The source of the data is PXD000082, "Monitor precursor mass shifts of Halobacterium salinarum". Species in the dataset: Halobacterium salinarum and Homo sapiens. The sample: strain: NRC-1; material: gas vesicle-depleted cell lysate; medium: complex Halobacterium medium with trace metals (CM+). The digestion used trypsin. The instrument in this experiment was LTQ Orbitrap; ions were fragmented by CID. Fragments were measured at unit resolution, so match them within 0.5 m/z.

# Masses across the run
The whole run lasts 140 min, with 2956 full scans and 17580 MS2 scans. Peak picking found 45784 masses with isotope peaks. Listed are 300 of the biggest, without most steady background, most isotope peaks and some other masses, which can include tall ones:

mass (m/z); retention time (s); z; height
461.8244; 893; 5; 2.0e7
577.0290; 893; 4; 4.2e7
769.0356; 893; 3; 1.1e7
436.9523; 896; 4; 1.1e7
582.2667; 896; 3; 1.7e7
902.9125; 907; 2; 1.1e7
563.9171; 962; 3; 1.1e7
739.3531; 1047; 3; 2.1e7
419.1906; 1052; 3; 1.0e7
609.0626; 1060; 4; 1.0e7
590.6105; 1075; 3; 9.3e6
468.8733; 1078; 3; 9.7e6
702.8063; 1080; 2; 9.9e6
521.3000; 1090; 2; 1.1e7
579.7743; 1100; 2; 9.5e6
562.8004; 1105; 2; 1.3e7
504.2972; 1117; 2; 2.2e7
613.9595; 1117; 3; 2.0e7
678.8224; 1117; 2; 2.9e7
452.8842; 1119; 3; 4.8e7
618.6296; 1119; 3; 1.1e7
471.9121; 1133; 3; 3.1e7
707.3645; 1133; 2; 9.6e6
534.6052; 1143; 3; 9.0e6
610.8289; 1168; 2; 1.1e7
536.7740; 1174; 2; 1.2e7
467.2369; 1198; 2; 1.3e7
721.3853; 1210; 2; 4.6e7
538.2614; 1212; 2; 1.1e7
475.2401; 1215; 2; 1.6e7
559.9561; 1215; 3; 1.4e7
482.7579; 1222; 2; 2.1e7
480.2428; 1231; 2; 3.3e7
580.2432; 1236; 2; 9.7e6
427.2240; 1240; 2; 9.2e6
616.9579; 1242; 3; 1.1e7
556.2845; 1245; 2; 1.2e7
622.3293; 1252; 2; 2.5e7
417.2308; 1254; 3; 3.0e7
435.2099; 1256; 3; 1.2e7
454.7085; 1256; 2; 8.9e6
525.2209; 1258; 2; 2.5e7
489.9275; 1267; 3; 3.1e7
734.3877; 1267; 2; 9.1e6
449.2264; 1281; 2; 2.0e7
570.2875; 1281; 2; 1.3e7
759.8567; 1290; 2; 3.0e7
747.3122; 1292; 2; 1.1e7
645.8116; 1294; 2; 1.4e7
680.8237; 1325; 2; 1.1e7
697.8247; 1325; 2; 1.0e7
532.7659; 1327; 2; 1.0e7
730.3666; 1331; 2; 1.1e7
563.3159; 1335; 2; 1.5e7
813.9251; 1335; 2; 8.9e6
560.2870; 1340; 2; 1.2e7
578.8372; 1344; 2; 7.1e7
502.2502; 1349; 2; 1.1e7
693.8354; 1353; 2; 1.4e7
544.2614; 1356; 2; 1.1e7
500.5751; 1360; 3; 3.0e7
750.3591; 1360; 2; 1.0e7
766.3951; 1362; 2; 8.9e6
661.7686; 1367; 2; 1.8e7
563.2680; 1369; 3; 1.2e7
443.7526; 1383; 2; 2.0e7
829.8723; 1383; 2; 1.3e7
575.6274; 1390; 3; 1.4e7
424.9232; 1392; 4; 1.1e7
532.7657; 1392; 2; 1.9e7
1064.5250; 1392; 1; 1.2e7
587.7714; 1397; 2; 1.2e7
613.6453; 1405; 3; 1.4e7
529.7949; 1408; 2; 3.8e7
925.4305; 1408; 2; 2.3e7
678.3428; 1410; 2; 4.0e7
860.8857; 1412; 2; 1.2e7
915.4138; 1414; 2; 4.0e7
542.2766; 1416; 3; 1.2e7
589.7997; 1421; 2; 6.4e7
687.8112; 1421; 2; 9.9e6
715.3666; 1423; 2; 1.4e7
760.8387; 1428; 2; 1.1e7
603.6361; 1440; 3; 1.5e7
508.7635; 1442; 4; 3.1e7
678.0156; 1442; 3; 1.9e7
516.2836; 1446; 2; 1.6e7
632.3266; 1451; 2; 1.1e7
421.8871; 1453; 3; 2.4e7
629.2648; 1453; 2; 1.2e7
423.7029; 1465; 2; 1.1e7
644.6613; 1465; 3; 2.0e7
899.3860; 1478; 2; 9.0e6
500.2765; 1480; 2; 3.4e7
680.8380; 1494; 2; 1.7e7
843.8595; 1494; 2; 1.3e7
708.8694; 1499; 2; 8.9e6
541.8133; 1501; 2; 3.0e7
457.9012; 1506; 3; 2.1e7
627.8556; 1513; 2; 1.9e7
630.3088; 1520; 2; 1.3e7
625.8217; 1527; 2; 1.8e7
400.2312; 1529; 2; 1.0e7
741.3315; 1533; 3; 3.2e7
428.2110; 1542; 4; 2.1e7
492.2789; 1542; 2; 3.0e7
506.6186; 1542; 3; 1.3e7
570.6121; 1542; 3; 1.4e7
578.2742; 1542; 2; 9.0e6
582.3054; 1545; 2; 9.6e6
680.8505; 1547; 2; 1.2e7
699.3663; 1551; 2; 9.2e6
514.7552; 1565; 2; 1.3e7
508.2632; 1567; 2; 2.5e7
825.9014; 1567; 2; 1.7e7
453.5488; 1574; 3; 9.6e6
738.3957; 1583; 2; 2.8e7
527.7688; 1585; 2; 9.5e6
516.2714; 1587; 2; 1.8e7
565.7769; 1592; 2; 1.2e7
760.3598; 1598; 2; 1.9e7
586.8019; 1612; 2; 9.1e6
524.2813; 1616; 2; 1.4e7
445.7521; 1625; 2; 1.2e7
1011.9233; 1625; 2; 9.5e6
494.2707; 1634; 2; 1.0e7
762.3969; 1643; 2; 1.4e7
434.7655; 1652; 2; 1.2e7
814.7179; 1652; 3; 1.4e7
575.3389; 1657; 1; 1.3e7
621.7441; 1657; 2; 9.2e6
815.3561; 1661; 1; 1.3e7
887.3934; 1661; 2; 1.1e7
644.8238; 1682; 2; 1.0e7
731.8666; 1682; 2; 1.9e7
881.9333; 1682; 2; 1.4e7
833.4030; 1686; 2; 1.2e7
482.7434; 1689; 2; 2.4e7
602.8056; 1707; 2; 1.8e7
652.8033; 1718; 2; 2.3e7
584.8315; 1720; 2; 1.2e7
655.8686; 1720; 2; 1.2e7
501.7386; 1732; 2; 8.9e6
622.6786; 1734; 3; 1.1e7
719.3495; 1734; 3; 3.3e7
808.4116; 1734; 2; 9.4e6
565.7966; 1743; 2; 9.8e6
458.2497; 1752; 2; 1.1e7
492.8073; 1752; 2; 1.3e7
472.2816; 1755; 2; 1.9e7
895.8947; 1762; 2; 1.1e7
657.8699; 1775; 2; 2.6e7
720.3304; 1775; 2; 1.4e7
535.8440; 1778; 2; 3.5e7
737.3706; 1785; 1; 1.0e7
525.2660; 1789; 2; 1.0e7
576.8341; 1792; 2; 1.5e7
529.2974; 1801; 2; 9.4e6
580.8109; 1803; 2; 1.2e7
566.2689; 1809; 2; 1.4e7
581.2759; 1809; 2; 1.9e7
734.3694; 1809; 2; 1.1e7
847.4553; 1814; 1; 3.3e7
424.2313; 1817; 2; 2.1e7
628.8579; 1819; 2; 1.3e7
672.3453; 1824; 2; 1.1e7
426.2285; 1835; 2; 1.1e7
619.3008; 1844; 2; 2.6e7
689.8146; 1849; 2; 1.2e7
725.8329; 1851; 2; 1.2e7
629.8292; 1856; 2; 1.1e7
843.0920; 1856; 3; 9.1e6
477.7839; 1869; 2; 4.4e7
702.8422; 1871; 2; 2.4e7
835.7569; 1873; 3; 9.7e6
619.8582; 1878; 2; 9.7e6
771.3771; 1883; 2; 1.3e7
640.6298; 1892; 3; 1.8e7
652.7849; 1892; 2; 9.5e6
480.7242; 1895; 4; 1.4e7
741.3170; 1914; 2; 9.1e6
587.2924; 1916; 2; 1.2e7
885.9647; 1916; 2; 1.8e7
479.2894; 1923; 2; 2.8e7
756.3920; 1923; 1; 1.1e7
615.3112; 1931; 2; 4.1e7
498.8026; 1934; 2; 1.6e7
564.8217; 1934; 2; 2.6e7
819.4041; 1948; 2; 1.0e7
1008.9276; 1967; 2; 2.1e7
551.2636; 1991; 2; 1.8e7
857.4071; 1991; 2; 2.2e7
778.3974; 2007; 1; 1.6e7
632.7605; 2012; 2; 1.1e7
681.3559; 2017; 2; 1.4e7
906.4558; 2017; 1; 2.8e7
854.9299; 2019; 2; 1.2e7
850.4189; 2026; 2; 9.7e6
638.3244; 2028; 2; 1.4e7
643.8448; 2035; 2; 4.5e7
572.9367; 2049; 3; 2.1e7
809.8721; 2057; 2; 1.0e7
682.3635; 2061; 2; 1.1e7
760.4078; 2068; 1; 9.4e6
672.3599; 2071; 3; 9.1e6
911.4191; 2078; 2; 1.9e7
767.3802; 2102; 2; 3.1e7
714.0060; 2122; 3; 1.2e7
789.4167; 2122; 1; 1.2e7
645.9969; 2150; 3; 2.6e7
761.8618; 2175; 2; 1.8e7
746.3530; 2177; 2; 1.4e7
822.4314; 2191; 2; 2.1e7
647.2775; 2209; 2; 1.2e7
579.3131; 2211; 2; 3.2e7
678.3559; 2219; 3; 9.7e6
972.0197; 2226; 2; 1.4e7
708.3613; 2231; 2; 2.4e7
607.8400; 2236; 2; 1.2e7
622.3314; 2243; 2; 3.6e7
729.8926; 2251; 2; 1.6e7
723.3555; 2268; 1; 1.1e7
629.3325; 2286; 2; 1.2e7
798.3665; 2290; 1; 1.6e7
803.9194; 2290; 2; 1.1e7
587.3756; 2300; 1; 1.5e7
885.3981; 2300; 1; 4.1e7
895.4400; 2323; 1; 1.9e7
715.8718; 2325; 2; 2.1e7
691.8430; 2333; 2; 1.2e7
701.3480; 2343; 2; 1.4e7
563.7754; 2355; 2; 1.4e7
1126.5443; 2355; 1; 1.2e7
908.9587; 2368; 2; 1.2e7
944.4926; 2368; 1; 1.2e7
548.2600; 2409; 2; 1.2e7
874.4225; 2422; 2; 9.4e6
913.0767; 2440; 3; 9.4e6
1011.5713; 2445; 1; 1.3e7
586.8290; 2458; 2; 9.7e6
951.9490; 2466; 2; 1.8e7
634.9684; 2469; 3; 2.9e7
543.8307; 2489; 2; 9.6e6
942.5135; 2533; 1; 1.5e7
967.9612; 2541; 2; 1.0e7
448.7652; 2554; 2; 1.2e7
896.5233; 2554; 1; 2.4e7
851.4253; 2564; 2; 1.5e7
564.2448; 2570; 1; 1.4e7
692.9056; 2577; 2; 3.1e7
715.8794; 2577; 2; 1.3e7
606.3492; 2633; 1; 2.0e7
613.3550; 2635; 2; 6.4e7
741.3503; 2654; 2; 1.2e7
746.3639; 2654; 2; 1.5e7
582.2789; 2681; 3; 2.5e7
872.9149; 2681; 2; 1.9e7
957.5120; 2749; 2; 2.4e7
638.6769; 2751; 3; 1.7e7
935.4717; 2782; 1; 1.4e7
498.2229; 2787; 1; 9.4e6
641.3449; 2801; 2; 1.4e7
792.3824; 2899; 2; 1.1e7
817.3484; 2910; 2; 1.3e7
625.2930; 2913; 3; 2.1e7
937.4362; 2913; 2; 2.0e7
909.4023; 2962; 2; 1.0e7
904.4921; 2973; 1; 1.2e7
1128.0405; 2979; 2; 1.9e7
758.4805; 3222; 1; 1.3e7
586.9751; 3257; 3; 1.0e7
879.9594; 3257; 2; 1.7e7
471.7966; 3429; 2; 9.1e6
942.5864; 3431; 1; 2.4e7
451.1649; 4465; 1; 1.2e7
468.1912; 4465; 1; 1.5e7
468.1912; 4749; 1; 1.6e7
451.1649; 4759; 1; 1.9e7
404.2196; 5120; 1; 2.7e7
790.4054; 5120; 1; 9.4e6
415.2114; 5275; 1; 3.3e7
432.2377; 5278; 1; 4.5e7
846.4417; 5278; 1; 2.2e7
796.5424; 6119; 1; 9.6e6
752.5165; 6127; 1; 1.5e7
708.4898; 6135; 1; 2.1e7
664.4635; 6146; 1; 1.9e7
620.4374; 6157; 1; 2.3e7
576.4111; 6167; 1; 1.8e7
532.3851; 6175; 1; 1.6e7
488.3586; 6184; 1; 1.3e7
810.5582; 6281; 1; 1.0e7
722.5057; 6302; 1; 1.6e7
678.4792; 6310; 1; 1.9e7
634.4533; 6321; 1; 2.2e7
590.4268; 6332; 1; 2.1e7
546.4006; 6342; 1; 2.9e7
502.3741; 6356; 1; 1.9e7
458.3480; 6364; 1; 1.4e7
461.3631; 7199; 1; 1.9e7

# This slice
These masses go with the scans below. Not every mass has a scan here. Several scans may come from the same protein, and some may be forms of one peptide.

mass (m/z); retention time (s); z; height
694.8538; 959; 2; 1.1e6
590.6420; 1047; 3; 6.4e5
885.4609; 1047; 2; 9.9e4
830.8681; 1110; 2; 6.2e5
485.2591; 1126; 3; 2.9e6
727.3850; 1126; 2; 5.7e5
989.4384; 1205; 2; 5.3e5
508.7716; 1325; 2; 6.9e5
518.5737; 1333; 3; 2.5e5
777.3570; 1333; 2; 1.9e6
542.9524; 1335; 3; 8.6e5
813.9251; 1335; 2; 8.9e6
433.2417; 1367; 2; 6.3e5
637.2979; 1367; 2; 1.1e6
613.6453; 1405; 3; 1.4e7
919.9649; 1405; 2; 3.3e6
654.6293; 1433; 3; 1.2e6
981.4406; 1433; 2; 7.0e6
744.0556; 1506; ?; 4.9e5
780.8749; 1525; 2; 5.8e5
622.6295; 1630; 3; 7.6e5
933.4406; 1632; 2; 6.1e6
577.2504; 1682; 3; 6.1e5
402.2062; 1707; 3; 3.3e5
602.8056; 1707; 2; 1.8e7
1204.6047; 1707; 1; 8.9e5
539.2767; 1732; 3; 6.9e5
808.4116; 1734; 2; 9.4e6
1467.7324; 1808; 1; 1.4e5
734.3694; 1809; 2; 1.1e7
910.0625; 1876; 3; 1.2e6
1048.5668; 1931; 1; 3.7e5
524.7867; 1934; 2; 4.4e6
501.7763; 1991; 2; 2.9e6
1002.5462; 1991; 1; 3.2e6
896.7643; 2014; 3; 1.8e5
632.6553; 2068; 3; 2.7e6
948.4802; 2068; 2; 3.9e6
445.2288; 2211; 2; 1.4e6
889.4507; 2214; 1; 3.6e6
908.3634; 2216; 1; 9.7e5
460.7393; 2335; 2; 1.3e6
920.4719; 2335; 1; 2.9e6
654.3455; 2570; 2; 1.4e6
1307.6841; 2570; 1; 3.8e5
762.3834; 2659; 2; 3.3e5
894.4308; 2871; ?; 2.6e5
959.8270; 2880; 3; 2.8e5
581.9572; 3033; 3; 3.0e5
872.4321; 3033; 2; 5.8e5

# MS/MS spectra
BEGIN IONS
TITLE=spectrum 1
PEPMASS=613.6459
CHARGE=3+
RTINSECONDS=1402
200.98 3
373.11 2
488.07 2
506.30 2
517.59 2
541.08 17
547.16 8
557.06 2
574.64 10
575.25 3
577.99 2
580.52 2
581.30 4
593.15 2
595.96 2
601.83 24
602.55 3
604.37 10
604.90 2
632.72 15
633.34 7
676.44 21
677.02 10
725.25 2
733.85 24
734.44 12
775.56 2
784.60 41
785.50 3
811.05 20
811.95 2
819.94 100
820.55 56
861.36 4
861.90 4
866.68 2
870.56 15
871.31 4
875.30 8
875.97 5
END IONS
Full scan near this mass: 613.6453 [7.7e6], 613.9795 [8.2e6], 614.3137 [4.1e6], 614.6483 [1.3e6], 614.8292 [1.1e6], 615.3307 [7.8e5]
Peak labels: 506.30 (y8^2+), 547.16 (y9-H2O^2+ or y15^3+), 676.44 (y12^2+), 733.85 (y13^2+), 775.56 (y14-H2O^2+), 784.60 (y14^2+), 811.05 (y15-H2O^2+), 819.94 (y15^2+), 870.56 (y16^2+)
Peptide call: VTATDSGPVHLEQDITR (confidence 99%)

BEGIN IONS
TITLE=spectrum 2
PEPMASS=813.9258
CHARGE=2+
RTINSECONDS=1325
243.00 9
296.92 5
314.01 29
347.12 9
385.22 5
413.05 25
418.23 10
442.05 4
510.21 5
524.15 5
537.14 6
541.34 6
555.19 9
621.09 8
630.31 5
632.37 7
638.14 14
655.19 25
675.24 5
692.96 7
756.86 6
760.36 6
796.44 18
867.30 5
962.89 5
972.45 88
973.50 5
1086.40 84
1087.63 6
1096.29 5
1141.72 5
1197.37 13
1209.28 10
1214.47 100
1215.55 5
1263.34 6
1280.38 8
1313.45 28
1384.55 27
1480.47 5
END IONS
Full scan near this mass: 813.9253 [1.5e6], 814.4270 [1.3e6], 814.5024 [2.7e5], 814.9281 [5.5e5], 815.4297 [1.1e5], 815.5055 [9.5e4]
Peak labels: 243.00 (b2), 296.92 (b3-NH3), 314.01 (b3), 347.12 (y3), 385.22 (a4), 413.05 (b4), 418.23 (y4), 524.15 (b5-NH3), 541.34 (b5), 632.37 (y6), 638.14 (b6-NH3), 655.19 (b6), 692.96 (y13^2+), 756.86 (y14^2+), 760.36 (y7), 867.30 (b8), 972.45 (y9), 973.50 (y9 isotope), 1086.40 (y10), 1096.29 (b10), 1209.28 (b11), 1214.47 (y11), 1215.55 (y11 isotope), 1263.34 (b12-NH3), 1280.38 (b12), 1313.45 (y12), 1384.55 (y13), 1480.47 (b14)
Peptide call: NQAVQNPDQTIASIK (confidence 99%)

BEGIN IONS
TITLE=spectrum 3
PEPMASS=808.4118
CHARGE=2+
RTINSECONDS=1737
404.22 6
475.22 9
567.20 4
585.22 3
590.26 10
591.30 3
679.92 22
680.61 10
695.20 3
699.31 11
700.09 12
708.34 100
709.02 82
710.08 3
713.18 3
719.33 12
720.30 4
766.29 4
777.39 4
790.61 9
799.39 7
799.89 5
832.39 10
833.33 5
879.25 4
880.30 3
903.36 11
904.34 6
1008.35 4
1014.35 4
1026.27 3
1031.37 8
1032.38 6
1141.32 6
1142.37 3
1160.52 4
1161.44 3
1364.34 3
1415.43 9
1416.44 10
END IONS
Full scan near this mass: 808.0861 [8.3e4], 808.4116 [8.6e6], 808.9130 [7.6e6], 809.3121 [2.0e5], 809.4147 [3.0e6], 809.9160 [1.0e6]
Peak labels: 404.22 (y4), 475.22 (y5), 567.20 (b6-H2O), 585.22 (b6), 590.26 (y6), 591.30 (y6 isotope), 679.92 (y13^2+), 695.20 (b7-H2O), 699.31 (y14-H2O^2+), 708.34 (y14^2+), 713.18 (b7), 719.33 (y7), 720.30 (y7 isotope), 766.29 (b8-H2O), 799.39 (precursor-H2O^2+), 832.39 (y8), 833.33 (y8 isotope), 879.25 (b9-H2O), 903.36 (y9), 904.34 (y9 isotope), 1008.35 (b10-H2O), 1014.35 (y10-NH3), 1031.37 (y10), 1160.52 (y11), 1161.44 (y11 isotope)
Peptide call: TVGPTEQALEDAGLSK (confidence 99%)

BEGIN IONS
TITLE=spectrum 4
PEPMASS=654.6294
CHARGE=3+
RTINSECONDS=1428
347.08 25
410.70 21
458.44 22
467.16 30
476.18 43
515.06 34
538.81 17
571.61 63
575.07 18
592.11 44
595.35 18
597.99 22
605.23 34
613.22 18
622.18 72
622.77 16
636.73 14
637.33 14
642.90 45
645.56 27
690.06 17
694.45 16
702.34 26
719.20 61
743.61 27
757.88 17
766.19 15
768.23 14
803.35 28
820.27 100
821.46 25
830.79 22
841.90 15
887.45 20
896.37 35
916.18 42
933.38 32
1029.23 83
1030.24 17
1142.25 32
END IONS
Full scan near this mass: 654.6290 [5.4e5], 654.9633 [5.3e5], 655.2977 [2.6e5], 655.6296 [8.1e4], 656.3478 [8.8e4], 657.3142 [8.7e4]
Peak labels: 347.08 (y3), 410.70 (y7^2+), 467.16 (y8^2+), 476.18 (y4), 515.06 (b10^2+), 571.61 (b11^2+), 575.07 (b6), 605.23 (y5), 613.22 (b12-H2O^2+), 622.18 (b12^2+), 636.73 (y11^2+), 690.06 (b7), 694.45 (y12^2+), 719.20 (y6), 766.19 (y14^2+), 820.27 (y7), 821.46 (y7 isotope), 830.79 (y15^2+), 887.45 (y16-H2O^2+), 896.37 (y16^2+), 916.18 (b9), 933.38 (y8)
Peptide call: AVMEGSDPEIITNEEGDR (confidence 99%)

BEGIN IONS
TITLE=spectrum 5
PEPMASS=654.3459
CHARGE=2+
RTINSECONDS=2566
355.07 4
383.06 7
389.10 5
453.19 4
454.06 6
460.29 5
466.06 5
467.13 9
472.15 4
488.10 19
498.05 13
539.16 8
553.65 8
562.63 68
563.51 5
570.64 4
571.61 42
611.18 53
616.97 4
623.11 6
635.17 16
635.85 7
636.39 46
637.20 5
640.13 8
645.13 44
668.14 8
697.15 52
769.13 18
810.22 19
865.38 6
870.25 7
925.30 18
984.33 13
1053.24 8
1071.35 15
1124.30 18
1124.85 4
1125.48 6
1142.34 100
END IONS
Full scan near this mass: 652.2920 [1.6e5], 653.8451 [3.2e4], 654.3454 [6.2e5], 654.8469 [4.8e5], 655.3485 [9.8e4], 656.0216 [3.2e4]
Peak labels: 355.07 (a4), 383.06 (b4), 498.05 (b5), 539.16 (y5), 611.18 (b6), 623.11 (y6-NH3), 640.13 (y6), 645.13 (precursor-H2O^2+), 668.14 (b7), 697.15 (y7), 769.13 (b8), 810.22 (y8), 870.25 (b9), 925.30 (y9), 984.33 (b10), 1053.24 (b11-H2O), 1071.35 (b11), 1124.30 (b12-H2O), 1142.34 (b12)
Peptide call: ILGVDLGTTNSAF (confidence 99%)

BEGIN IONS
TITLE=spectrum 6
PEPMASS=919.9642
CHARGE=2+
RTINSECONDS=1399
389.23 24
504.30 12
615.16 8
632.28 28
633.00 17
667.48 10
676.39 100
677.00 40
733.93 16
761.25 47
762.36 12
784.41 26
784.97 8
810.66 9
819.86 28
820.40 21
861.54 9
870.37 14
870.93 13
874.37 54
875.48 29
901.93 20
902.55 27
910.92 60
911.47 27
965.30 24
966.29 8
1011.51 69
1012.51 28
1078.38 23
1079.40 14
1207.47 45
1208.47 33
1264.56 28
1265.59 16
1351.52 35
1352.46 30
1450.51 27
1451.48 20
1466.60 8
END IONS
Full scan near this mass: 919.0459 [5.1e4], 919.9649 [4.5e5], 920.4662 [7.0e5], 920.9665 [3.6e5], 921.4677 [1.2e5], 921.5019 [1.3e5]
The same neutral mass as scan 1, at another charge and at about the same time. Recurring here: that scan's y12^2+, y13^2+, y14^2+, y15^2+ and y16^2+.
Peak labels: 389.23 (y3), 504.30 (y4), 632.28 (y5 or b7), 633.00 (y11^2+), 676.39 (y12^2+), 733.93 (y13^2+), 761.25 (y6), 762.36 (y6 isotope), 784.41 (y14^2+), 819.86 (y15^2+), 861.54 (y16-H2O^2+), 870.37 (y16^2+), 874.37 (y7), 875.48 (y7 isotope), 910.92 (precursor-H2O^2+), 965.30 (b10), 966.29 (b10 isotope), 1011.51 (y8), 1012.51 (y8 isotope), 1078.38 (b11), 1079.40 (b11 isotope), 1207.47 (y10 or b12), 1264.56 (y11), 1265.59 (y11 isotope), 1351.52 (y12), 1352.46 (y12 isotope), 1450.51 (b14), 1451.48 (b14 isotope), 1466.60 (y13)
Peptide call: VTATDSGPVHLEQDITR (confidence 99%)

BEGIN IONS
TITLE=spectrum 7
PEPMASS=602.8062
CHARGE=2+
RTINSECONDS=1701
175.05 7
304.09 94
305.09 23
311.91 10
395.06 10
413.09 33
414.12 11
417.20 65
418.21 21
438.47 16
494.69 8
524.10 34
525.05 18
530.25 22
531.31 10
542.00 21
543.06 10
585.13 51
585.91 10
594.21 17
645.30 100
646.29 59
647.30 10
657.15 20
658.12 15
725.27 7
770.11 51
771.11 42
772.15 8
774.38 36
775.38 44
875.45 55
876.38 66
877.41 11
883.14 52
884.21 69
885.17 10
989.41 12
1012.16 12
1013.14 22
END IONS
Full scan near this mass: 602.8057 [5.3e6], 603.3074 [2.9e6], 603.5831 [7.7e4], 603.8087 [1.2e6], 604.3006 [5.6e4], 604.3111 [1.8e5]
Peak labels: 175.05 (y1), 304.09 (y2), 413.09 (b4-H2O), 414.12 (b4-H2O isotope), 417.20 (y3), 418.21 (y3 isotope), 438.47 (y7^2+), 494.69 (y8^2+), 530.25 (y4), 531.31 (y4 isotope), 645.30 (y5), 657.15 (b6-H2O), 774.38 (y6), 875.45 (y7)
Peptide call: ESITEDLIER (confidence 99%)

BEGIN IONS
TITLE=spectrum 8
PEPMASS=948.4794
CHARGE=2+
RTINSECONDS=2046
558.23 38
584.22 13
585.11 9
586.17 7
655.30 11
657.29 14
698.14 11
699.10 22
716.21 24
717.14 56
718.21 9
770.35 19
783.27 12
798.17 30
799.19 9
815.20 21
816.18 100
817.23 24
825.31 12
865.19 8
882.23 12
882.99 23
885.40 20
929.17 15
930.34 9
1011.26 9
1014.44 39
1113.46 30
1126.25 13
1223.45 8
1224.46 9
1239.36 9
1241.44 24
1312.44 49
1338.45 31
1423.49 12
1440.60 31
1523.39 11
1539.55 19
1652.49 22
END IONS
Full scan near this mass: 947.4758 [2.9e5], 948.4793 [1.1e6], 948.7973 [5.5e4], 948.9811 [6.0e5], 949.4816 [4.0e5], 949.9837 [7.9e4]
Peak labels: 558.23 (y5), 584.22 (b5), 655.30 (b6), 657.29 (y6), 770.35 (y7), 783.27 (b7), 825.31 (y15-H2O^2+), 865.19 (b8-NH3), 882.23 (b8), 882.99 (y16^2+), 885.40 (y8), 1011.26 (b9), 1014.44 (y9), 1113.46 (y10), 1126.25 (b10), 1223.45 (y11-H2O), 1224.46 (y11-NH3), 1239.36 (b11), 1241.44 (y11), 1312.44 (y12), 1338.45 (b12), 1423.49 (y13-NH3), 1440.60 (y13), 1523.39 (b14), 1539.55 (y14), 1652.49 (b15)
Peptide call: MPQVQAQVEDLVGQEPK (confidence 99%)

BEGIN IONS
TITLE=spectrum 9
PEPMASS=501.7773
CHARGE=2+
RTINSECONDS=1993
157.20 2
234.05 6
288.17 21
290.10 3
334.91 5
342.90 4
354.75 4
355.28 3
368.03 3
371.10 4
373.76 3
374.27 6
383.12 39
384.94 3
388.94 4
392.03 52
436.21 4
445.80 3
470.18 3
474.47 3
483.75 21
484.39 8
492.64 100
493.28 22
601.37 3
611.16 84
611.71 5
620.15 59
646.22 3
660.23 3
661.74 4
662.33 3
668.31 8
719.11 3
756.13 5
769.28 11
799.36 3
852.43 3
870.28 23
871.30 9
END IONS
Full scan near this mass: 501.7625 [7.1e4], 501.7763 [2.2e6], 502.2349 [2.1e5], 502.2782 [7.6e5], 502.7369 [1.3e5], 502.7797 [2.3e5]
Against scan 5, the neutral mass is about 305.14 Da lighter. Recurring here: scan 5's b4, b6, b7, b8 and b9. Shifted by that mass: that scan's y5 to 234.05 (y2 here), y6 to 334.91 (y3 here), y7 to 392.03 (y4 here), y9 to 620.15 (y6 here).
Peak labels: 234.05 (y2), 334.91 (y3), 355.28 (a4), 383.12 (b4), 392.03 (y4), 470.18 (a5), 492.64 (precursor-H2O^2+), 611.16 (b6), 620.15 (y6), 668.31 (b7), 719.11 (y7), 769.28 (b8), 852.43 (b9-H2O), 870.28 (b9), 871.30 (b9 isotope)
Peptide call: ILGVDLGTTN (confidence 99%)

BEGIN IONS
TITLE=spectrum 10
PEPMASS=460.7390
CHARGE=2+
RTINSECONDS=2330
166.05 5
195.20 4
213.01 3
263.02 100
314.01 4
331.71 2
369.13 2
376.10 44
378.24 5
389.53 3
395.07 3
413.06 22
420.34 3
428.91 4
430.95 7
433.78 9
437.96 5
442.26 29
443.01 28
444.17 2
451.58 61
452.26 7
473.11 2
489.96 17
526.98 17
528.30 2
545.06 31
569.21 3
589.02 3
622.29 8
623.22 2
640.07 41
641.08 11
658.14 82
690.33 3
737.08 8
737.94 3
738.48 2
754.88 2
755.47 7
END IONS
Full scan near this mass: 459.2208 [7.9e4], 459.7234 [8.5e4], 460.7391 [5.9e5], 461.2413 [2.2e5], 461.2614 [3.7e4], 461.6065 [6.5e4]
Peak labels: 166.05 (y1), 213.01 (b2-H2O), 263.02 (y2), 314.01 (b3-H2O), 376.10 (y3), 413.06 (b4-H2O), 430.95 (b4), 451.58 (precursor-H2O^2+), 489.96 (y4), 526.98 (b5-H2O), 545.06 (b5), 589.02 (y5), 640.07 (b6-H2O), 641.08 (b6-H2O isotope), 658.14 (b6), 690.33 (y6), 737.08 (b7-H2O), 737.94 (b7-H2O isotope)
Peptide call: ETTVNLPF (confidence 99%)

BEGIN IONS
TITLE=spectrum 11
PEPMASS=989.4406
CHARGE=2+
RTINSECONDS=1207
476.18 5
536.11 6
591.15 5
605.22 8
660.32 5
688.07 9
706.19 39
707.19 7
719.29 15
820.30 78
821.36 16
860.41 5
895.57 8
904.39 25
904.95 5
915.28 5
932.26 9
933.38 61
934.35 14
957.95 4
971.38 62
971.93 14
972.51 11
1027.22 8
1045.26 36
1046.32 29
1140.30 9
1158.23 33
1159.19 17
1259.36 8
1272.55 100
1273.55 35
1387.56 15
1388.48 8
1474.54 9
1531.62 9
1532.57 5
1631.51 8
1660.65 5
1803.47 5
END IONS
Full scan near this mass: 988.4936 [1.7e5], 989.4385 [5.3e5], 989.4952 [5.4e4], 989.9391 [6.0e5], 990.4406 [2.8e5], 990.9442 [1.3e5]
Relative to scan 4, the neutral mass is about 16.00 Da heavier. Recurring here: that scan's y5, y6, y7 and y8. Shifted by that mass: that scan's b6 to 591.15, b7 to 706.19, b9 to 932.26.
Peak labels: 591.15 (b6), 605.22 (y5), 688.07 (b7-H2O), 706.19 (b7), 707.19 (b7 isotope), 719.29 (y6), 820.30 (y7), 821.36 (y7 isotope), 904.39 (y16^2+ or a9), 932.26 (b9), 933.38 (y8), 934.35 (y8 isotope), 1045.26 (b10), 1046.32 (b10 isotope), 1259.36 (b12), 1272.55 (y11), 1273.55 (y11 isotope), 1387.56 (y12), 1388.48 (y12 isotope), 1474.54 (y13), 1531.62 (y14), 1532.57 (y14 isotope), 1631.51 (b15)
Peptide call: AVM(ox)EGSDPEIITNEEGDR (confidence 99%)

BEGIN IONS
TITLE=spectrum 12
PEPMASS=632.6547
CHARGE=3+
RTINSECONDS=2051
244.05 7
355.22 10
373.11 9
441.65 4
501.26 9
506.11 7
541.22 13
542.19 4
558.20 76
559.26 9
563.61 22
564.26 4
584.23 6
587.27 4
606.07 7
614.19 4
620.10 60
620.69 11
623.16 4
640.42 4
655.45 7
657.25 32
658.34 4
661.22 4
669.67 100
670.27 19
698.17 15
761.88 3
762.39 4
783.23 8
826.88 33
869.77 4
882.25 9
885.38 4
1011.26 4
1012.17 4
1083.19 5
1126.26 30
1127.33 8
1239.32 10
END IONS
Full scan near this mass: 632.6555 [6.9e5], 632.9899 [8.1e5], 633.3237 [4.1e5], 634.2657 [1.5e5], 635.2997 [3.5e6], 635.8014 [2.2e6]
Same neutral mass as scan 8, at another charge and at about the same time. Shared peaks include scan 8's b7, b8, b9, b10, b11, y5, y6 and y8.
Peak labels: 244.05 (y2), 355.22 (y3-H2O), 373.11 (y3), 441.65 (b8^2+), 501.26 (y4), 506.11 (b9^2+), 541.22 (y5-NH3), 542.19 (y5-NH3 isotope), 558.20 (y5), 559.26 (y5 isotope), 563.61 (b10^2+), 584.23 (b5), 620.10 (b11^2+), 655.45 (b6), 657.25 (y6), 658.34 (y6 isotope), 669.67 (b12^2+), 698.17 (b13^2+), 762.39 (b14^2+), 783.23 (b7), 826.88 (b15^2+), 882.25 (b8), 885.38 (y8), 1011.26 (b9), 1126.26 (b10), 1127.33 (b10 isotope), 1239.32 (b11)
Peptide call: MPQVQAQVEDLVGQEPK (confidence 99%)

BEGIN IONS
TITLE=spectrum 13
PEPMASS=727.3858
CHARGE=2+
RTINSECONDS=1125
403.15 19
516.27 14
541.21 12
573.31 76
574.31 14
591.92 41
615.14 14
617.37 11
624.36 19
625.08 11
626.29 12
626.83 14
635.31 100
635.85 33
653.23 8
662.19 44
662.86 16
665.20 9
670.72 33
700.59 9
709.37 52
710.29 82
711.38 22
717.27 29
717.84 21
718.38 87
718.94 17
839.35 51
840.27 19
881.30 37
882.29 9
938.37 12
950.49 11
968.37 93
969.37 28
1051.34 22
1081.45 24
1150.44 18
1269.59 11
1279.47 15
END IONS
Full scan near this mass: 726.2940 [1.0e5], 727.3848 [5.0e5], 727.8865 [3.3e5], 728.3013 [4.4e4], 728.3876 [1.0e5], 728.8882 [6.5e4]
Peak labels: 403.15 (y3), 516.27 (y4), 541.21 (y9^2+), 573.31 (y5), 574.31 (y5 isotope), 591.92 (y10^2+), 615.14 (b6), 626.29 (y11-H2O^2+), 635.31 (y11^2+), 670.72 (y12^2+), 710.29 (y6), 711.38 (y6 isotope), 718.38 (precursor-H2O^2+), 839.35 (y7), 840.27 (y7 isotope), 881.30 (b8), 882.29 (b8 isotope), 938.37 (b9), 968.37 (y8), 969.37 (y8 isotope), 1051.34 (b10), 1081.45 (y9), 1150.44 (b11), 1269.59 (y11), 1279.47 (b12)
Peptide call: IASTLEEHGLVER (confidence 99%)

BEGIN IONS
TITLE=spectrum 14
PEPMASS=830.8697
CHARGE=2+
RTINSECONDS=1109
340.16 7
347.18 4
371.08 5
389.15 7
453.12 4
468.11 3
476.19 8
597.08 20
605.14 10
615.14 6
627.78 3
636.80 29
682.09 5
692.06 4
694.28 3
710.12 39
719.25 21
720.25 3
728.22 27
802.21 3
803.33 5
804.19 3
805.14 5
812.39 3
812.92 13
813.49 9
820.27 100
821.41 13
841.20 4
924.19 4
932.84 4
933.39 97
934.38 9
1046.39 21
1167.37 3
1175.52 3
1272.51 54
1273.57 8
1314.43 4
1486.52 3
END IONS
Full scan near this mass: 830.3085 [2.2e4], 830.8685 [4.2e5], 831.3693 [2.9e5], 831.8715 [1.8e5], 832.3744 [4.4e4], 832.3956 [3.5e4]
Compared with scan 4, this peptide measures about 301.14 Da lighter. Recurring here: that scan's y3, y4, y5, y6, y7, y8, y11^2+ and y12^2+. Moved by the same mass: that scan's b7 to 389.15 (b4 here), b9 to 615.14 (b6 here).
Peak labels: 347.18 (y3), 371.08 (b4-H2O), 389.15 (b4), 468.11 (b5-H2O), 476.19 (y4), 597.08 (b6-H2O), 605.14 (y5), 615.14 (b6), 627.78 (y11-H2O^2+), 636.80 (y11^2+), 694.28 (y12^2+), 710.12 (b7-H2O), 719.25 (y6), 720.25 (y6 isotope), 728.22 (b7), 802.21 (y7-H2O), 803.33 (y7-NH3), 804.19 (y7-NH3 isotope), 820.27 (y7), 821.41 (y7 isotope), 841.20 (b8), 933.39 (y8), 934.38 (y8 isotope), 1046.39 (y9), 1167.37 (b11-H2O), 1175.52 (y10), 1272.51 (y11), 1273.57 (y11 isotope), 1314.43 (b12), 1486.52 (b14)
Peptide call: EGSDPEIITNEEGDR (confidence 99%)

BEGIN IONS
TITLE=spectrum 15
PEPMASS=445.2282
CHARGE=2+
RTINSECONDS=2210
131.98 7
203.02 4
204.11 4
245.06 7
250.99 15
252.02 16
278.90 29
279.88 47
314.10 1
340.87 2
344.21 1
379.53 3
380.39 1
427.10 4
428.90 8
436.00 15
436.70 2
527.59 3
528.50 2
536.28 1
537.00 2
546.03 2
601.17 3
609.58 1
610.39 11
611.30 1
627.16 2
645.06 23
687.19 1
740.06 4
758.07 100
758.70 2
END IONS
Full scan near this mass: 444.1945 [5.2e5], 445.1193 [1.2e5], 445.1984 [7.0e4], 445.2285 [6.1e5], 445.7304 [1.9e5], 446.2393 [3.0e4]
Peak labels: 131.98 (y1), 203.02 (b2), 245.06 (y2), 436.00 (precursor-H2O^2+), 645.06 (b6), 740.06 (b7-H2O), 758.07 (b7)
Peptide call: SDIDDVIL (confidence 95%)

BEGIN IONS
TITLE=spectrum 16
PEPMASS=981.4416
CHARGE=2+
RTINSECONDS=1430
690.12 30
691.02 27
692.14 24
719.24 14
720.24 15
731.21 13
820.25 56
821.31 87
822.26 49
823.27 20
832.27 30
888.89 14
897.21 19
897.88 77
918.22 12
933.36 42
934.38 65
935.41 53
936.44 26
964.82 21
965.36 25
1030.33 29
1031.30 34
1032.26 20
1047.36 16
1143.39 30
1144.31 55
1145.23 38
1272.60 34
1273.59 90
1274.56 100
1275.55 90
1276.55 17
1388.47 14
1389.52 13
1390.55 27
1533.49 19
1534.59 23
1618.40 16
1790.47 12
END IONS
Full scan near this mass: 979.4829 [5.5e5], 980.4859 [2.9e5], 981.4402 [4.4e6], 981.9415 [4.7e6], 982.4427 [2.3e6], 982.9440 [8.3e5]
The same neutral mass as scan 4, at another charge and at about the same time. The peaks in common include scan 4's b7, y6, y7 and y8.
Peak labels: 690.12 (b7), 719.24 (y6), 820.25 (y7), 933.36 (y8), 1272.60 (y11)
Peptide call: AVMEGSDPEIITNEEGDR (confidence 60%)

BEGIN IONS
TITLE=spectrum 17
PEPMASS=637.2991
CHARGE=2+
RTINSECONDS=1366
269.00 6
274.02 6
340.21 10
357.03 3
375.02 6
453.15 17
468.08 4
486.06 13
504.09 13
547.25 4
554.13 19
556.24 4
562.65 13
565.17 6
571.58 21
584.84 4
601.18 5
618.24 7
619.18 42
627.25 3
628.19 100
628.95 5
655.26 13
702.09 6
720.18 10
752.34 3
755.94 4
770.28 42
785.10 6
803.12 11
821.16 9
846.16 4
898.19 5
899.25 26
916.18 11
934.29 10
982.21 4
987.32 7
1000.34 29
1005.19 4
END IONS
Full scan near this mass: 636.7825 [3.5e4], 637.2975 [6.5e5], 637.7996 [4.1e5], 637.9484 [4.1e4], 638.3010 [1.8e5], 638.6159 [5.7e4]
Peak labels: 269.00 (y2), 274.02 (b3), 340.21 (y3), 357.03 (b4-H2O), 375.02 (b4), 453.15 (y4), 486.06 (b5-H2O), 504.09 (b5), 554.13 (y5), 565.17 (y10^2+), 571.58 (b11^2+), 601.18 (b6-H2O), 619.18 (b6), 628.19 (precursor-H2O^2+), 655.26 (y6), 702.09 (b7-H2O), 720.18 (b7), 752.34 (y7-H2O), 770.28 (y7), 803.12 (b8-H2O), 821.16 (b8), 899.25 (y8), 916.18 (b9-H2O), 934.29 (b9), 987.32 (b10-H2O), 1000.34 (y9), 1005.19 (b10)
Peptide call: SGETEDTTIAHL (confidence 99%)

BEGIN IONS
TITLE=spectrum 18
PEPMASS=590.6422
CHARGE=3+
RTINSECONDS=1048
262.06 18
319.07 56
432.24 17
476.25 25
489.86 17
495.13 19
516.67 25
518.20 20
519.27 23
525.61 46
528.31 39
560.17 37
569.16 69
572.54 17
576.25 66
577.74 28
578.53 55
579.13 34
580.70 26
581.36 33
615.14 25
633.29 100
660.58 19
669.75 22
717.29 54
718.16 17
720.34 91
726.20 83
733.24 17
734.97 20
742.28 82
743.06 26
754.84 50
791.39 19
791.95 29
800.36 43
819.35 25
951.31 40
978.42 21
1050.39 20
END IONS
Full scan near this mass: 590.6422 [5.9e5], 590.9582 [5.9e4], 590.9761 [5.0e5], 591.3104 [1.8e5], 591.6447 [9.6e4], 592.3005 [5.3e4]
Peak labels: 262.06 (y2), 319.07 (y3), 432.24 (y4), 476.25 (b10^2+), 516.67 (b11-H2O^2+), 519.27 (y5), 525.61 (b11^2+), 569.16 (b12^2+), 576.25 (y6), 633.29 (y7), 669.75 (b15^2+), 717.29 (b16-H2O^2+), 720.34 (y8), 726.20 (b16^2+), 733.24 (b8-H2O), 754.84 (b17^2+), 791.39 (y17-H2O^2+), 800.36 (y17^2+), 819.35 (y9), 951.31 (b10), 1050.39 (b11)
Peptide call: VAGDTVHATVVSGGSLGSR (confidence 98%)

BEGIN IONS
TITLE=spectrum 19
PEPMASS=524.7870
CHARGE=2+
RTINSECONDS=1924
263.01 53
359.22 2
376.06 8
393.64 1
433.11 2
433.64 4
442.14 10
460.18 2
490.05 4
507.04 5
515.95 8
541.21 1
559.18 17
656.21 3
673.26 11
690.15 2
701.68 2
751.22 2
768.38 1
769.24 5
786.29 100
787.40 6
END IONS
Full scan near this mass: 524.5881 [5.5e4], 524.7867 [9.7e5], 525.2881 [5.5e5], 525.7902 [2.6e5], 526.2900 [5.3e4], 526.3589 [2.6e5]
Against scan 10, the neutral mass is about 128.10 Da heavier. Recurring here: that scan's y2, y3 and y4. Moved by the same mass: scan 10's b4 to 559.18 (b5 here), b5 to 673.26 (b6 here), b6 to 786.29 (b7 here).
Peak labels: 263.01 (y2), 359.22 (b3), 376.06 (y3), 442.14 (b4-H2O or b8^2+), 460.18 (b4), 490.05 (y4), 541.21 (b5-H2O), 559.18 (b5), 656.21 (b6-NH3), 673.26 (b6), 768.38 (b7-H2O), 769.24 (b7-NH3), 786.29 (b7), 787.40 (b7 isotope)
Peptide call: KETTVNLPF (confidence 99%)

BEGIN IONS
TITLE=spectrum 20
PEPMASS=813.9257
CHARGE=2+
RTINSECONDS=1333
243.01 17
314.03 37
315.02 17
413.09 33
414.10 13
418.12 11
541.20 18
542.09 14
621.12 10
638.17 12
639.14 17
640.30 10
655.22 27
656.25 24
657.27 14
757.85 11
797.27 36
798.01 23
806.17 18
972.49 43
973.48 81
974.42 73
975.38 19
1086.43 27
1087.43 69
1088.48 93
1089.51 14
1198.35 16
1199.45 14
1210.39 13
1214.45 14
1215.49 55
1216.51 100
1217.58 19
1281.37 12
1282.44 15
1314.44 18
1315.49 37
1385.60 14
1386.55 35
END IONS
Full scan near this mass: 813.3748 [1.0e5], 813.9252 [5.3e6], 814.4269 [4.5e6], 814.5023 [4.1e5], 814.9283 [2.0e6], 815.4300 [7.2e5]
Same precursor as scan 2 and at about the same time. Shared peaks include that scan's b3, b4, b5, b6, y4, y9, y10 and y11.
Peak labels: 243.01 (b2), 314.03 (b3), 413.09 (b4), 414.10 (b4 isotope), 418.12 (y4), 541.20 (b5), 638.17 (b6-NH3), 655.22 (b6), 972.49 (y9), 1086.43 (y10), 1214.45 (y11)
Peptide call: NQAVQNPDQTIASIK (confidence 90%)

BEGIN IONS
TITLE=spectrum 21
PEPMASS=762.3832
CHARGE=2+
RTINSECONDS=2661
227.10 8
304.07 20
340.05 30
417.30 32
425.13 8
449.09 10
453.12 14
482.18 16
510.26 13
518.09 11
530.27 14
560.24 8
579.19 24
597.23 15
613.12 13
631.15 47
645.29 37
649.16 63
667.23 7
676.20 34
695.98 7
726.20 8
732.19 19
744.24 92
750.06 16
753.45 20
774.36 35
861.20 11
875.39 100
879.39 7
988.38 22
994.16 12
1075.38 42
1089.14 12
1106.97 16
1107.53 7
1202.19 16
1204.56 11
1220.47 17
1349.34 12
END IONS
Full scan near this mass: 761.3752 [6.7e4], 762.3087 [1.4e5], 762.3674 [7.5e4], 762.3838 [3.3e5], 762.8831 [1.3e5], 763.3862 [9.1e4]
Against scan 7, the neutral mass is about 319.15 Da heavier. Recurring here: that scan's y2, y3, y4, y5, y6 and y7.
Peak labels: 304.07 (y2), 417.30 (y3), 449.09 (b4), 518.09 (b5-H2O), 530.27 (y4), 631.15 (b6-H2O), 645.29 (y5), 649.16 (b6), 667.23 (y11-H2O^2+), 676.20 (y11^2+), 732.19 (b7-H2O), 753.45 (precursor-H2O^2+), 774.36 (y6), 875.39 (y7), 879.39 (b8), 988.38 (y8), 1075.38 (y9), 1107.53 (b10), 1204.56 (y10), 1220.47 (b11)
Peptide call: ATFESITEDLIER (confidence 99%)

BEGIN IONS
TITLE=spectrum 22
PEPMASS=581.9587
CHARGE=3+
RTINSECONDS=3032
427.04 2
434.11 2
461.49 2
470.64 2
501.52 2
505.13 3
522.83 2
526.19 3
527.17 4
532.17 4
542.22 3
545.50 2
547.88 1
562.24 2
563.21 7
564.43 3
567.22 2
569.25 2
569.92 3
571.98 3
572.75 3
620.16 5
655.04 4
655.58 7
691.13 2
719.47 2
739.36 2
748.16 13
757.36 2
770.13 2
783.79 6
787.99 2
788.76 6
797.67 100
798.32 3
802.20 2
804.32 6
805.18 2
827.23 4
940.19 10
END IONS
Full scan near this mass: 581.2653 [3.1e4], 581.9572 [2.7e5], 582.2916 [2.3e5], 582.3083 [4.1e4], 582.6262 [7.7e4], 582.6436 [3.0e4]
Peak labels: 434.11 (y4), 505.13 (y5), 542.22 (b6), 691.13 (y7), 748.16 (b16^2+), 770.13 (b8), 797.67 (b17^2+), 804.32 (y8), 805.18 (y8 isotope), 827.23 (b9), 940.19 (b10)
Peptide call: AGAVENLDGIIDAAQGVM (confidence 90%)

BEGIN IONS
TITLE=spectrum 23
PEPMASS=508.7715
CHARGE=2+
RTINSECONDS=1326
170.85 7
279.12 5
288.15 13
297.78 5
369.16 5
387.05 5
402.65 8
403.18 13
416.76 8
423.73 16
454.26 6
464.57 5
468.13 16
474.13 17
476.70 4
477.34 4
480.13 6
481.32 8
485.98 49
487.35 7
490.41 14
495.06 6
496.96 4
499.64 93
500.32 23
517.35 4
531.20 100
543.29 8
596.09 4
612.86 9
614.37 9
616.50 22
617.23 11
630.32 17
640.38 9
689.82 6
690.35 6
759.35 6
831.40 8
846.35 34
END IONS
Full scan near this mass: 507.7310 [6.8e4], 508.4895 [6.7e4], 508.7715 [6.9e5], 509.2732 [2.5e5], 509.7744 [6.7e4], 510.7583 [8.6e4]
Peak labels: 288.15 (y2), 369.16 (b4-H2O), 387.05 (b4), 403.18 (y3), 423.73 (y8^2+), 468.13 (b5-H2O), 474.13 (y4), 480.13 (y9^2+), 485.98 (b5), 499.64 (precursor-H2O^2+), 531.20 (y5), 543.29 (b6), 614.37 (b7), 630.32 (y6), 759.35 (y7), 846.35 (y8)
Peptide call: GLSEVGADLR (confidence 99%)

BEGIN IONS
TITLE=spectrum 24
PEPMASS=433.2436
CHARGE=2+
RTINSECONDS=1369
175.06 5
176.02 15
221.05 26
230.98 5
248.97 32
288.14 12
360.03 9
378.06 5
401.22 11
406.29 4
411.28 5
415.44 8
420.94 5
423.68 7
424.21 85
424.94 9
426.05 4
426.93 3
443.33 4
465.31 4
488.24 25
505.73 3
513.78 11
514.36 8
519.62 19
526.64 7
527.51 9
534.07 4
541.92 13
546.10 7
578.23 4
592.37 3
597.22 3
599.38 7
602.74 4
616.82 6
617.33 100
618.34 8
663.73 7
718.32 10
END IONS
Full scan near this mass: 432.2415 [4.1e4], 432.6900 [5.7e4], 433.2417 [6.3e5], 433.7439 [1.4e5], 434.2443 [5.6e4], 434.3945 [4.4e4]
Peak labels: 175.06 (y1), 221.05 (a2), 230.98 (b2-H2O), 248.97 (b2), 288.14 (y2), 360.03 (b3-H2O), 378.06 (b3), 401.22 (y3), 424.21 (precursor-H2O^2+), 424.94 (precursor-NH3^2+), 488.24 (y4), 578.23 (b5), 599.38 (y5-H2O), 617.33 (y5), 618.34 (y5 isotope), 718.32 (y6)
Peptide call: FTESILR (confidence 50%); or FTESLLR (confidence 50%)
The I/L forms fit the peaks equally well.

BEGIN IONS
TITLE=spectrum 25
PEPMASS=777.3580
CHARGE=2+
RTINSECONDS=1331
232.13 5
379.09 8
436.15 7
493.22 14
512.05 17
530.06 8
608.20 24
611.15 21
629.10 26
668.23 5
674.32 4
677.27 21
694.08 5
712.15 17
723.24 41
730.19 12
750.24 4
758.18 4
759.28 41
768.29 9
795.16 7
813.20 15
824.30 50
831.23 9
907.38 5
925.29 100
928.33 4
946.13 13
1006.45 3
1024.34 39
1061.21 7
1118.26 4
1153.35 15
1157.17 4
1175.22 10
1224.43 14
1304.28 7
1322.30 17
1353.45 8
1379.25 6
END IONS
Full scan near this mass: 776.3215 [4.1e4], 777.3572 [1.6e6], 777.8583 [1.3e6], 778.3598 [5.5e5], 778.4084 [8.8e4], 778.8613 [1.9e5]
Peak labels: 232.13 (y2), 379.09 (y3), 436.15 (y4), 493.22 (y5), 512.05 (b5-H2O), 530.06 (b5), 608.20 (y6), 611.15 (b6-H2O), 629.10 (b6), 668.23 (y13-H2O^2+), 677.27 (y13^2+), 712.15 (b7-H2O), 723.24 (y7), 730.19 (b7), 768.29 (precursor-H2O^2+), 813.20 (b8-H2O), 824.30 (y8), 831.23 (b8), 907.38 (y9-H2O), 925.29 (y9), 928.33 (b9-H2O), 946.13 (b9), 1006.45 (y10-H2O), 1024.34 (y10), 1061.21 (b10), 1118.26 (b11), 1153.35 (y11), 1157.17 (b12-H2O), 1175.22 (b12), 1224.43 (y12), 1304.28 (b13-H2O), 1322.30 (b13), 1353.45 (y13), 1379.25 (b14)
Peptide call: TVEAEVTTDDGGFGR (confidence 99%)

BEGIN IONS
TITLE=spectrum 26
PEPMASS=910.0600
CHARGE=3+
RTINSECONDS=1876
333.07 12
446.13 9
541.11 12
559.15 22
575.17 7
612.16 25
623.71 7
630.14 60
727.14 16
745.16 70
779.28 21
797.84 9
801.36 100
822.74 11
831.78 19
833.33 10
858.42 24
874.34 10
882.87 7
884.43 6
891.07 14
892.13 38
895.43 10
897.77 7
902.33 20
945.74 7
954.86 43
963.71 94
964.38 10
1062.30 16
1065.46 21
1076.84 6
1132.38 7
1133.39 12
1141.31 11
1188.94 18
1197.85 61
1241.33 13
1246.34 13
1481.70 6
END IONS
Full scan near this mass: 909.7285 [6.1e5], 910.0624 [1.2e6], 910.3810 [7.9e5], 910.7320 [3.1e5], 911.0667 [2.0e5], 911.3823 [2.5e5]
Peak labels: 333.07 (y3), 446.13 (y4), 575.17 (y5), 623.71 (b11^2+), 797.84 (y14^2+), 801.36 (y7), 822.74 (b15-H2O^2+), 831.78 (b15^2+), 833.33 (y15^2+), 874.34 (y16-NH3^2+ or y16-H2O^2+), 882.87 (y16^2+), 884.43 (y8-H2O), 902.33 (y8), 954.86 (b17-H2O^2+), 963.71 (b17^2+), 1062.30 (b9), 1065.46 (y9), 1076.84 (b19^2+), 1132.38 (b20-H2O^2+), 1133.39 (b10), 1141.31 (b20^2+), 1188.94 (b21-H2O^2+), 1197.85 (b21^2+), 1241.33 (b22^2+), 1246.34 (b11), 1481.70 (y13)
Peptide call: HMGEEDYTVALGDDEYTPEEISAR selected as M+1 (confidence 90%)

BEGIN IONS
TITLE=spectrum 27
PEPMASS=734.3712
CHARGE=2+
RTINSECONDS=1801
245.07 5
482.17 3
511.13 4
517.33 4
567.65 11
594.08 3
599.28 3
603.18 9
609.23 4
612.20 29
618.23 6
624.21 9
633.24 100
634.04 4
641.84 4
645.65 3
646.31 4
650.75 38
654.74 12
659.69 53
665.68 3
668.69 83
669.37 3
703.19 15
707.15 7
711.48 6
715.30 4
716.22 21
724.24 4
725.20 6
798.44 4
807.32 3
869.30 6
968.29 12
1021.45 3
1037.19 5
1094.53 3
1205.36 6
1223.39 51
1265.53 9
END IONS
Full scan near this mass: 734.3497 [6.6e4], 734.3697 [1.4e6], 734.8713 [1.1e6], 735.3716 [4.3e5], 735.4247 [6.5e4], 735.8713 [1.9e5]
Peak labels: 245.07 (y2), 482.17 (b5-H2O), 599.28 (b6), 603.18 (b12-H2O^2+), 612.20 (b12^2+), 624.21 (y12-H2O^2+), 633.24 (y12^2+), 659.69 (b13-H2O^2+), 668.69 (b13^2+), 725.20 (precursor-H2O^2+), 807.32 (b8), 869.30 (y8), 968.29 (y9), 1094.53 (b11), 1205.36 (b12-H2O), 1223.39 (b12), 1265.53 (y12)
Peptide call: TTPSIVAHDDGELL (confidence 99%)

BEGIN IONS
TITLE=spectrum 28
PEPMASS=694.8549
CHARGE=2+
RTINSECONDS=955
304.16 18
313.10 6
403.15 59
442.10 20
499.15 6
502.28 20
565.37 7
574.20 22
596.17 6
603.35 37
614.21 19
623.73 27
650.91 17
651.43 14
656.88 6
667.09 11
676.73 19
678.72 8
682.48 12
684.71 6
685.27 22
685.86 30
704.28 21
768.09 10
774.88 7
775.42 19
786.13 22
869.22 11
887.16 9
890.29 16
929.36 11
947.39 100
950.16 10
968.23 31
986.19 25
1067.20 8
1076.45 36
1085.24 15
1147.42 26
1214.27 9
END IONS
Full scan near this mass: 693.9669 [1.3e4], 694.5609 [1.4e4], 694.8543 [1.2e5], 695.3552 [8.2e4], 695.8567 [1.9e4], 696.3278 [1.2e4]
Peak labels: 304.16 (y2), 313.10 (b4), 403.15 (y3), 442.10 (b5), 499.15 (b6), 502.28 (y4), 565.37 (y11-H2O^2+), 574.20 (y11^2+), 596.17 (b7-H2O), 603.35 (y5), 614.21 (b7), 623.73 (y12^2+), 667.09 (b8-H2O), 685.27 (b8), 685.86 (precursor-H2O^2+), 704.28 (y6), 775.42 (y7), 786.13 (b9), 869.22 (b10-H2O), 887.16 (b10), 890.29 (y8), 929.36 (y9-H2O), 947.39 (y9), 986.19 (b11), 1076.45 (y10), 1085.24 (b12), 1147.42 (y11), 1214.27 (b13)
Peptide call: AAVAEGDATTVVER (confidence 99%)

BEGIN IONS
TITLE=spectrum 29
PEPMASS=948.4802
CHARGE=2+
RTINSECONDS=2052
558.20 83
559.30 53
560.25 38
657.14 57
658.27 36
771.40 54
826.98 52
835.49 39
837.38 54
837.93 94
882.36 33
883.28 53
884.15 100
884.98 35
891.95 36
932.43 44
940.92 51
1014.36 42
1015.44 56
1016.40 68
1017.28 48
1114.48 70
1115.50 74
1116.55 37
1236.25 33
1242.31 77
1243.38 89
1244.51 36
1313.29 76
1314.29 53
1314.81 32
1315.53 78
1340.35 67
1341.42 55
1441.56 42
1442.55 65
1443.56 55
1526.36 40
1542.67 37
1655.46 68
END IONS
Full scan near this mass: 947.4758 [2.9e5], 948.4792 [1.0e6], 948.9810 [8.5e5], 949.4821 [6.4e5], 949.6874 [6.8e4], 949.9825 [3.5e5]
The same precursor as scan 8 and at about the same time. Shared peaks include that scan's b8, y5, y9 and y16^2+.
Peak labels: 558.20 (y5), 657.14 (y12^2+ or y6), 882.36 (b8), 883.28 (y16^2+), 1014.36 (y9)
Peptide call: MPQVQAQVEDLVGQEPK (confidence 90%)

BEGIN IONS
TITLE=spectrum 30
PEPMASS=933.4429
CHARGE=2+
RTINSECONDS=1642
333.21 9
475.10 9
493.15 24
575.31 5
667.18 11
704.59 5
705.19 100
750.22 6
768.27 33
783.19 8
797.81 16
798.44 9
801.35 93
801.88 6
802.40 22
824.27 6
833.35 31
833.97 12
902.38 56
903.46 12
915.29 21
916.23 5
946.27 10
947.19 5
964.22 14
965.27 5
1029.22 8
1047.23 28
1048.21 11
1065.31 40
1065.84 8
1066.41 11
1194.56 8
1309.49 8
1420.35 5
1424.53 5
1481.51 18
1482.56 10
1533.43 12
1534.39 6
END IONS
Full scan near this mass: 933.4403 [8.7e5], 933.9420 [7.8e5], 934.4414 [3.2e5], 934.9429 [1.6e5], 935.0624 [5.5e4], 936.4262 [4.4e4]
Peak labels: 333.21 (y3), 575.31 (y5), 797.81 (y14^2+), 801.35 (y7 or b8), 824.27 (y15-H2O^2+), 833.35 (y15^2+), 902.38 (y8), 903.46 (y8 isotope), 946.27 (b9-H2O), 947.19 (b9-H2O isotope), 964.22 (b9), 965.27 (b9 isotope), 1065.31 (y9 or b10), 1194.56 (y10), 1309.49 (y11), 1420.35 (b13), 1424.53 (y12), 1481.51 (y13), 1482.56 (y13 isotope), 1533.43 (b14), 1534.39 (b14 isotope)
Peptide call: TVALGDDEYTPEEISAR (confidence 99%)

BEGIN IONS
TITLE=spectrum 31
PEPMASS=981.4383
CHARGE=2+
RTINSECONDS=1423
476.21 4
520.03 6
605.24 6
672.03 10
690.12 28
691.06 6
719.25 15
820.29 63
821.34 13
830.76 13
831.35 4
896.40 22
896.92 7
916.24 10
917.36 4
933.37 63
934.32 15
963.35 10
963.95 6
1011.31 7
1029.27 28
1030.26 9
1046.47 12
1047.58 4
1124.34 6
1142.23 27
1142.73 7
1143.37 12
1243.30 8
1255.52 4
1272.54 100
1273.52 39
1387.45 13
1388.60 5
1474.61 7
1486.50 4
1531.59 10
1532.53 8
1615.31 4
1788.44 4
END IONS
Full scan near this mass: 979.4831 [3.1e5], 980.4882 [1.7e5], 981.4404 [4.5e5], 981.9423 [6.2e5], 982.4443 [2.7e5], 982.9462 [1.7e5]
The same neutral mass as scan 4, in a different charge state and at about the same time. Recurring here: that scan's b9, y4, y5, y6, y7, y8, y15^2+ and y16^2+.
Peak labels: 476.21 (y4), 605.24 (y5), 672.03 (b7-H2O), 690.12 (b7), 691.06 (b7 isotope), 719.25 (y6), 820.29 (y7), 821.34 (y7 isotope), 830.76 (y15^2+), 896.40 (y16^2+), 916.24 (b9), 917.36 (b9 isotope), 933.37 (y8), 934.32 (y8 isotope), 1011.31 (b10-H2O), 1029.27 (b10), 1030.26 (b10 isotope), 1046.47 (y9), 1047.58 (y9 isotope), 1124.34 (b11-H2O), 1243.30 (b12), 1255.52 (y11-NH3), 1272.54 (y11), 1273.52 (y11 isotope), 1387.45 (y12), 1388.60 (y12 isotope), 1474.61 (y13), 1486.50 (b14), 1531.59 (y14), 1532.53 (y14 isotope)
Peptide call: AVMEGSDPEIITNEEGDR (confidence 99%)

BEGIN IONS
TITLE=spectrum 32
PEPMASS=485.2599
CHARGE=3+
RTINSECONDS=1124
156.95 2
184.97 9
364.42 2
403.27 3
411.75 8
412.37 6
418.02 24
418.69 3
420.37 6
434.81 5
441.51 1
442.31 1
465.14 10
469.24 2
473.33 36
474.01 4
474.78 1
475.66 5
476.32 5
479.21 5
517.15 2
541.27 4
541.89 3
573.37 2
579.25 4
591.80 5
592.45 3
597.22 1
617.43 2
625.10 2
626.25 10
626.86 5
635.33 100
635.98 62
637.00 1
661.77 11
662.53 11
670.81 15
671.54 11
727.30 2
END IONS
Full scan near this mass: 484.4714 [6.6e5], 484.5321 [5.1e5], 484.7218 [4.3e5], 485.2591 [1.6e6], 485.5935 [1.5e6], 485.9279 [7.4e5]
Same neutral mass as scan 13, at another charge and at about the same time. Recurring here: that scan's y3, y5, y9^2+, y10^2+, y11^2+ and y12^2+.
Peak labels: 184.97 (b2), 403.27 (y3), 418.02 (y11-H2O^3+), 420.37 (y7^2+), 541.27 (y9^2+), 573.37 (y5), 591.80 (y10^2+), 626.25 (y11-H2O^2+), 635.33 (y11^2+), 661.77 (y12-H2O^2+), 670.81 (y12^2+)
Peptide call: IASTLEEHGLVER (confidence 99%)

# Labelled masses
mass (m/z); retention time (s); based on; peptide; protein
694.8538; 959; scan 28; AAVAEGDATTVVER; pykA
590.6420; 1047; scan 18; VAGDTVHATVVSGGSLGSR; pykA
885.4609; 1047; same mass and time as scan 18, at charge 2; VAGDTVHATVVSGGSLGSR; pykA
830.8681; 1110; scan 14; EGSDPEIITNEEGDR; dnaK
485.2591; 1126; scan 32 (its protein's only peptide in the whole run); IASTLEEHGLVER; cinR (rests on one peptide)
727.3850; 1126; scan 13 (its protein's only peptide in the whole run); IASTLEEHGLVER; cinR (rests on one peptide)
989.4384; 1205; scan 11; AVM(ox)EGSDPEIITNEEGDR; dnaK
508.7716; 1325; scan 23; GLSEVGADLR; folP
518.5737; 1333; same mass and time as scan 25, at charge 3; TVEAEVTTDDGGFGR; eno
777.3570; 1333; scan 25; TVEAEVTTDDGGFGR; eno
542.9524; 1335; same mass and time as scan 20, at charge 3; NQAVQNPDQTIASIK; dnaK
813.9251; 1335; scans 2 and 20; NQAVQNPDQTIASIK; dnaK
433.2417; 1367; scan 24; FTESILR (I or L uncertain); folP (or a close relative)
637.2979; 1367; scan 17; SGETEDTTIAHL; eno
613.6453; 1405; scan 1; VTATDSGPVHLEQDITR; dnaK
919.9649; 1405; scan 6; VTATDSGPVHLEQDITR; dnaK
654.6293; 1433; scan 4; AVMEGSDPEIITNEEGDR; dnaK
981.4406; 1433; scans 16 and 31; AVMEGSDPEIITNEEGDR; dnaK
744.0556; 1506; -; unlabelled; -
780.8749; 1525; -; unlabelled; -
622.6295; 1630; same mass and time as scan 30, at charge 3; TVALGDDEYTPEEISAR; dnaK
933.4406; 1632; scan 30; TVALGDDEYTPEEISAR; dnaK
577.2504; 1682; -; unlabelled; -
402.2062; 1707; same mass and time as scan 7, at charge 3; ESITEDLIER; dnaK
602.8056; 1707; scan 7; ESITEDLIER; dnaK
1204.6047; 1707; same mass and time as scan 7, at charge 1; ESITEDLIER; dnaK
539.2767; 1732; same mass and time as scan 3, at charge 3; TVGPTEQALEDAGLSK; dnaK
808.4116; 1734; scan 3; TVGPTEQALEDAGLSK; dnaK
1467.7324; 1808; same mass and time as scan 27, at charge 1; TTPSIVAHDDGELL; dnaK
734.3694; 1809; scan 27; TTPSIVAHDDGELL; dnaK
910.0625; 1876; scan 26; HMGEEDYTVALGDDEYTPEEISAR selected as M+1; dnaK
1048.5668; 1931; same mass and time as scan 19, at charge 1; KETTVNLPF; dnaK
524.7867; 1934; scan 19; KETTVNLPF; dnaK
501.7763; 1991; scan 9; ILGVDLGTTN; dnaK
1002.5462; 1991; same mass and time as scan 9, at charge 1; ILGVDLGTTN; dnaK
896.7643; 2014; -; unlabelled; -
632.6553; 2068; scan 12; MPQVQAQVEDLVGQEPK; dnaK
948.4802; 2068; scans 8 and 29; MPQVQAQVEDLVGQEPK; dnaK
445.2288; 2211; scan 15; SDIDDVIL; dnaK
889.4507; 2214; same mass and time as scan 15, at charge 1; SDIDDVIL; dnaK
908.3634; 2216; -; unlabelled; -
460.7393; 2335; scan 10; ETTVNLPF; dnaK
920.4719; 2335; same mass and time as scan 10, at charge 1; ETTVNLPF; dnaK
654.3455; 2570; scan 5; ILGVDLGTTNSAF; dnaK
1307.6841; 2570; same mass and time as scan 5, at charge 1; ILGVDLGTTNSAF; dnaK
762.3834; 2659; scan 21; ATFESITEDLIER; dnaK
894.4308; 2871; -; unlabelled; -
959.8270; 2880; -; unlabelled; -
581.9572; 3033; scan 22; AGAVENLDGIIDAAQGVM; pykA
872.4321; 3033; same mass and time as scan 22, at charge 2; AGAVENLDGIIDAAQGVM; pykA

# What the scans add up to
- Scans 1, 2, 3, 4, 5, 6, 7, 8, 9, 10, 11, 12, 14, 15, 19, 20, 21, 26, 27, 29, 30 and 31: 16 peptides of Chaperone protein DnaK (dnaK, Q9HRY2). These scans cover residues 6-50, 57-71, 73-96, 250-312 and 319-335 of its 629 residues. Scan 16 may belong here too.
- Scans 17 and 25: 2 peptides of Enolase (eno, Q9HQI9). These scans cover residues 20-34 and 355-366 of its 398 residues.
- Scans 18, 22 and 28: 3 peptides of Pyruvate kinase (pykA, Q9HSA5). These scans cover residues 133-151, 219-236 and 418-431 of its 579 residues.
- Scans 23 and 24: 2 peptides of Probable bifunctional folylpolyglutamate synthase/dihydropteroate synthase (folP, Q9HS44). These scans cover residues 57-63 and 523-532 of its 815 residues. 1 of the peptides could also come from a close relative.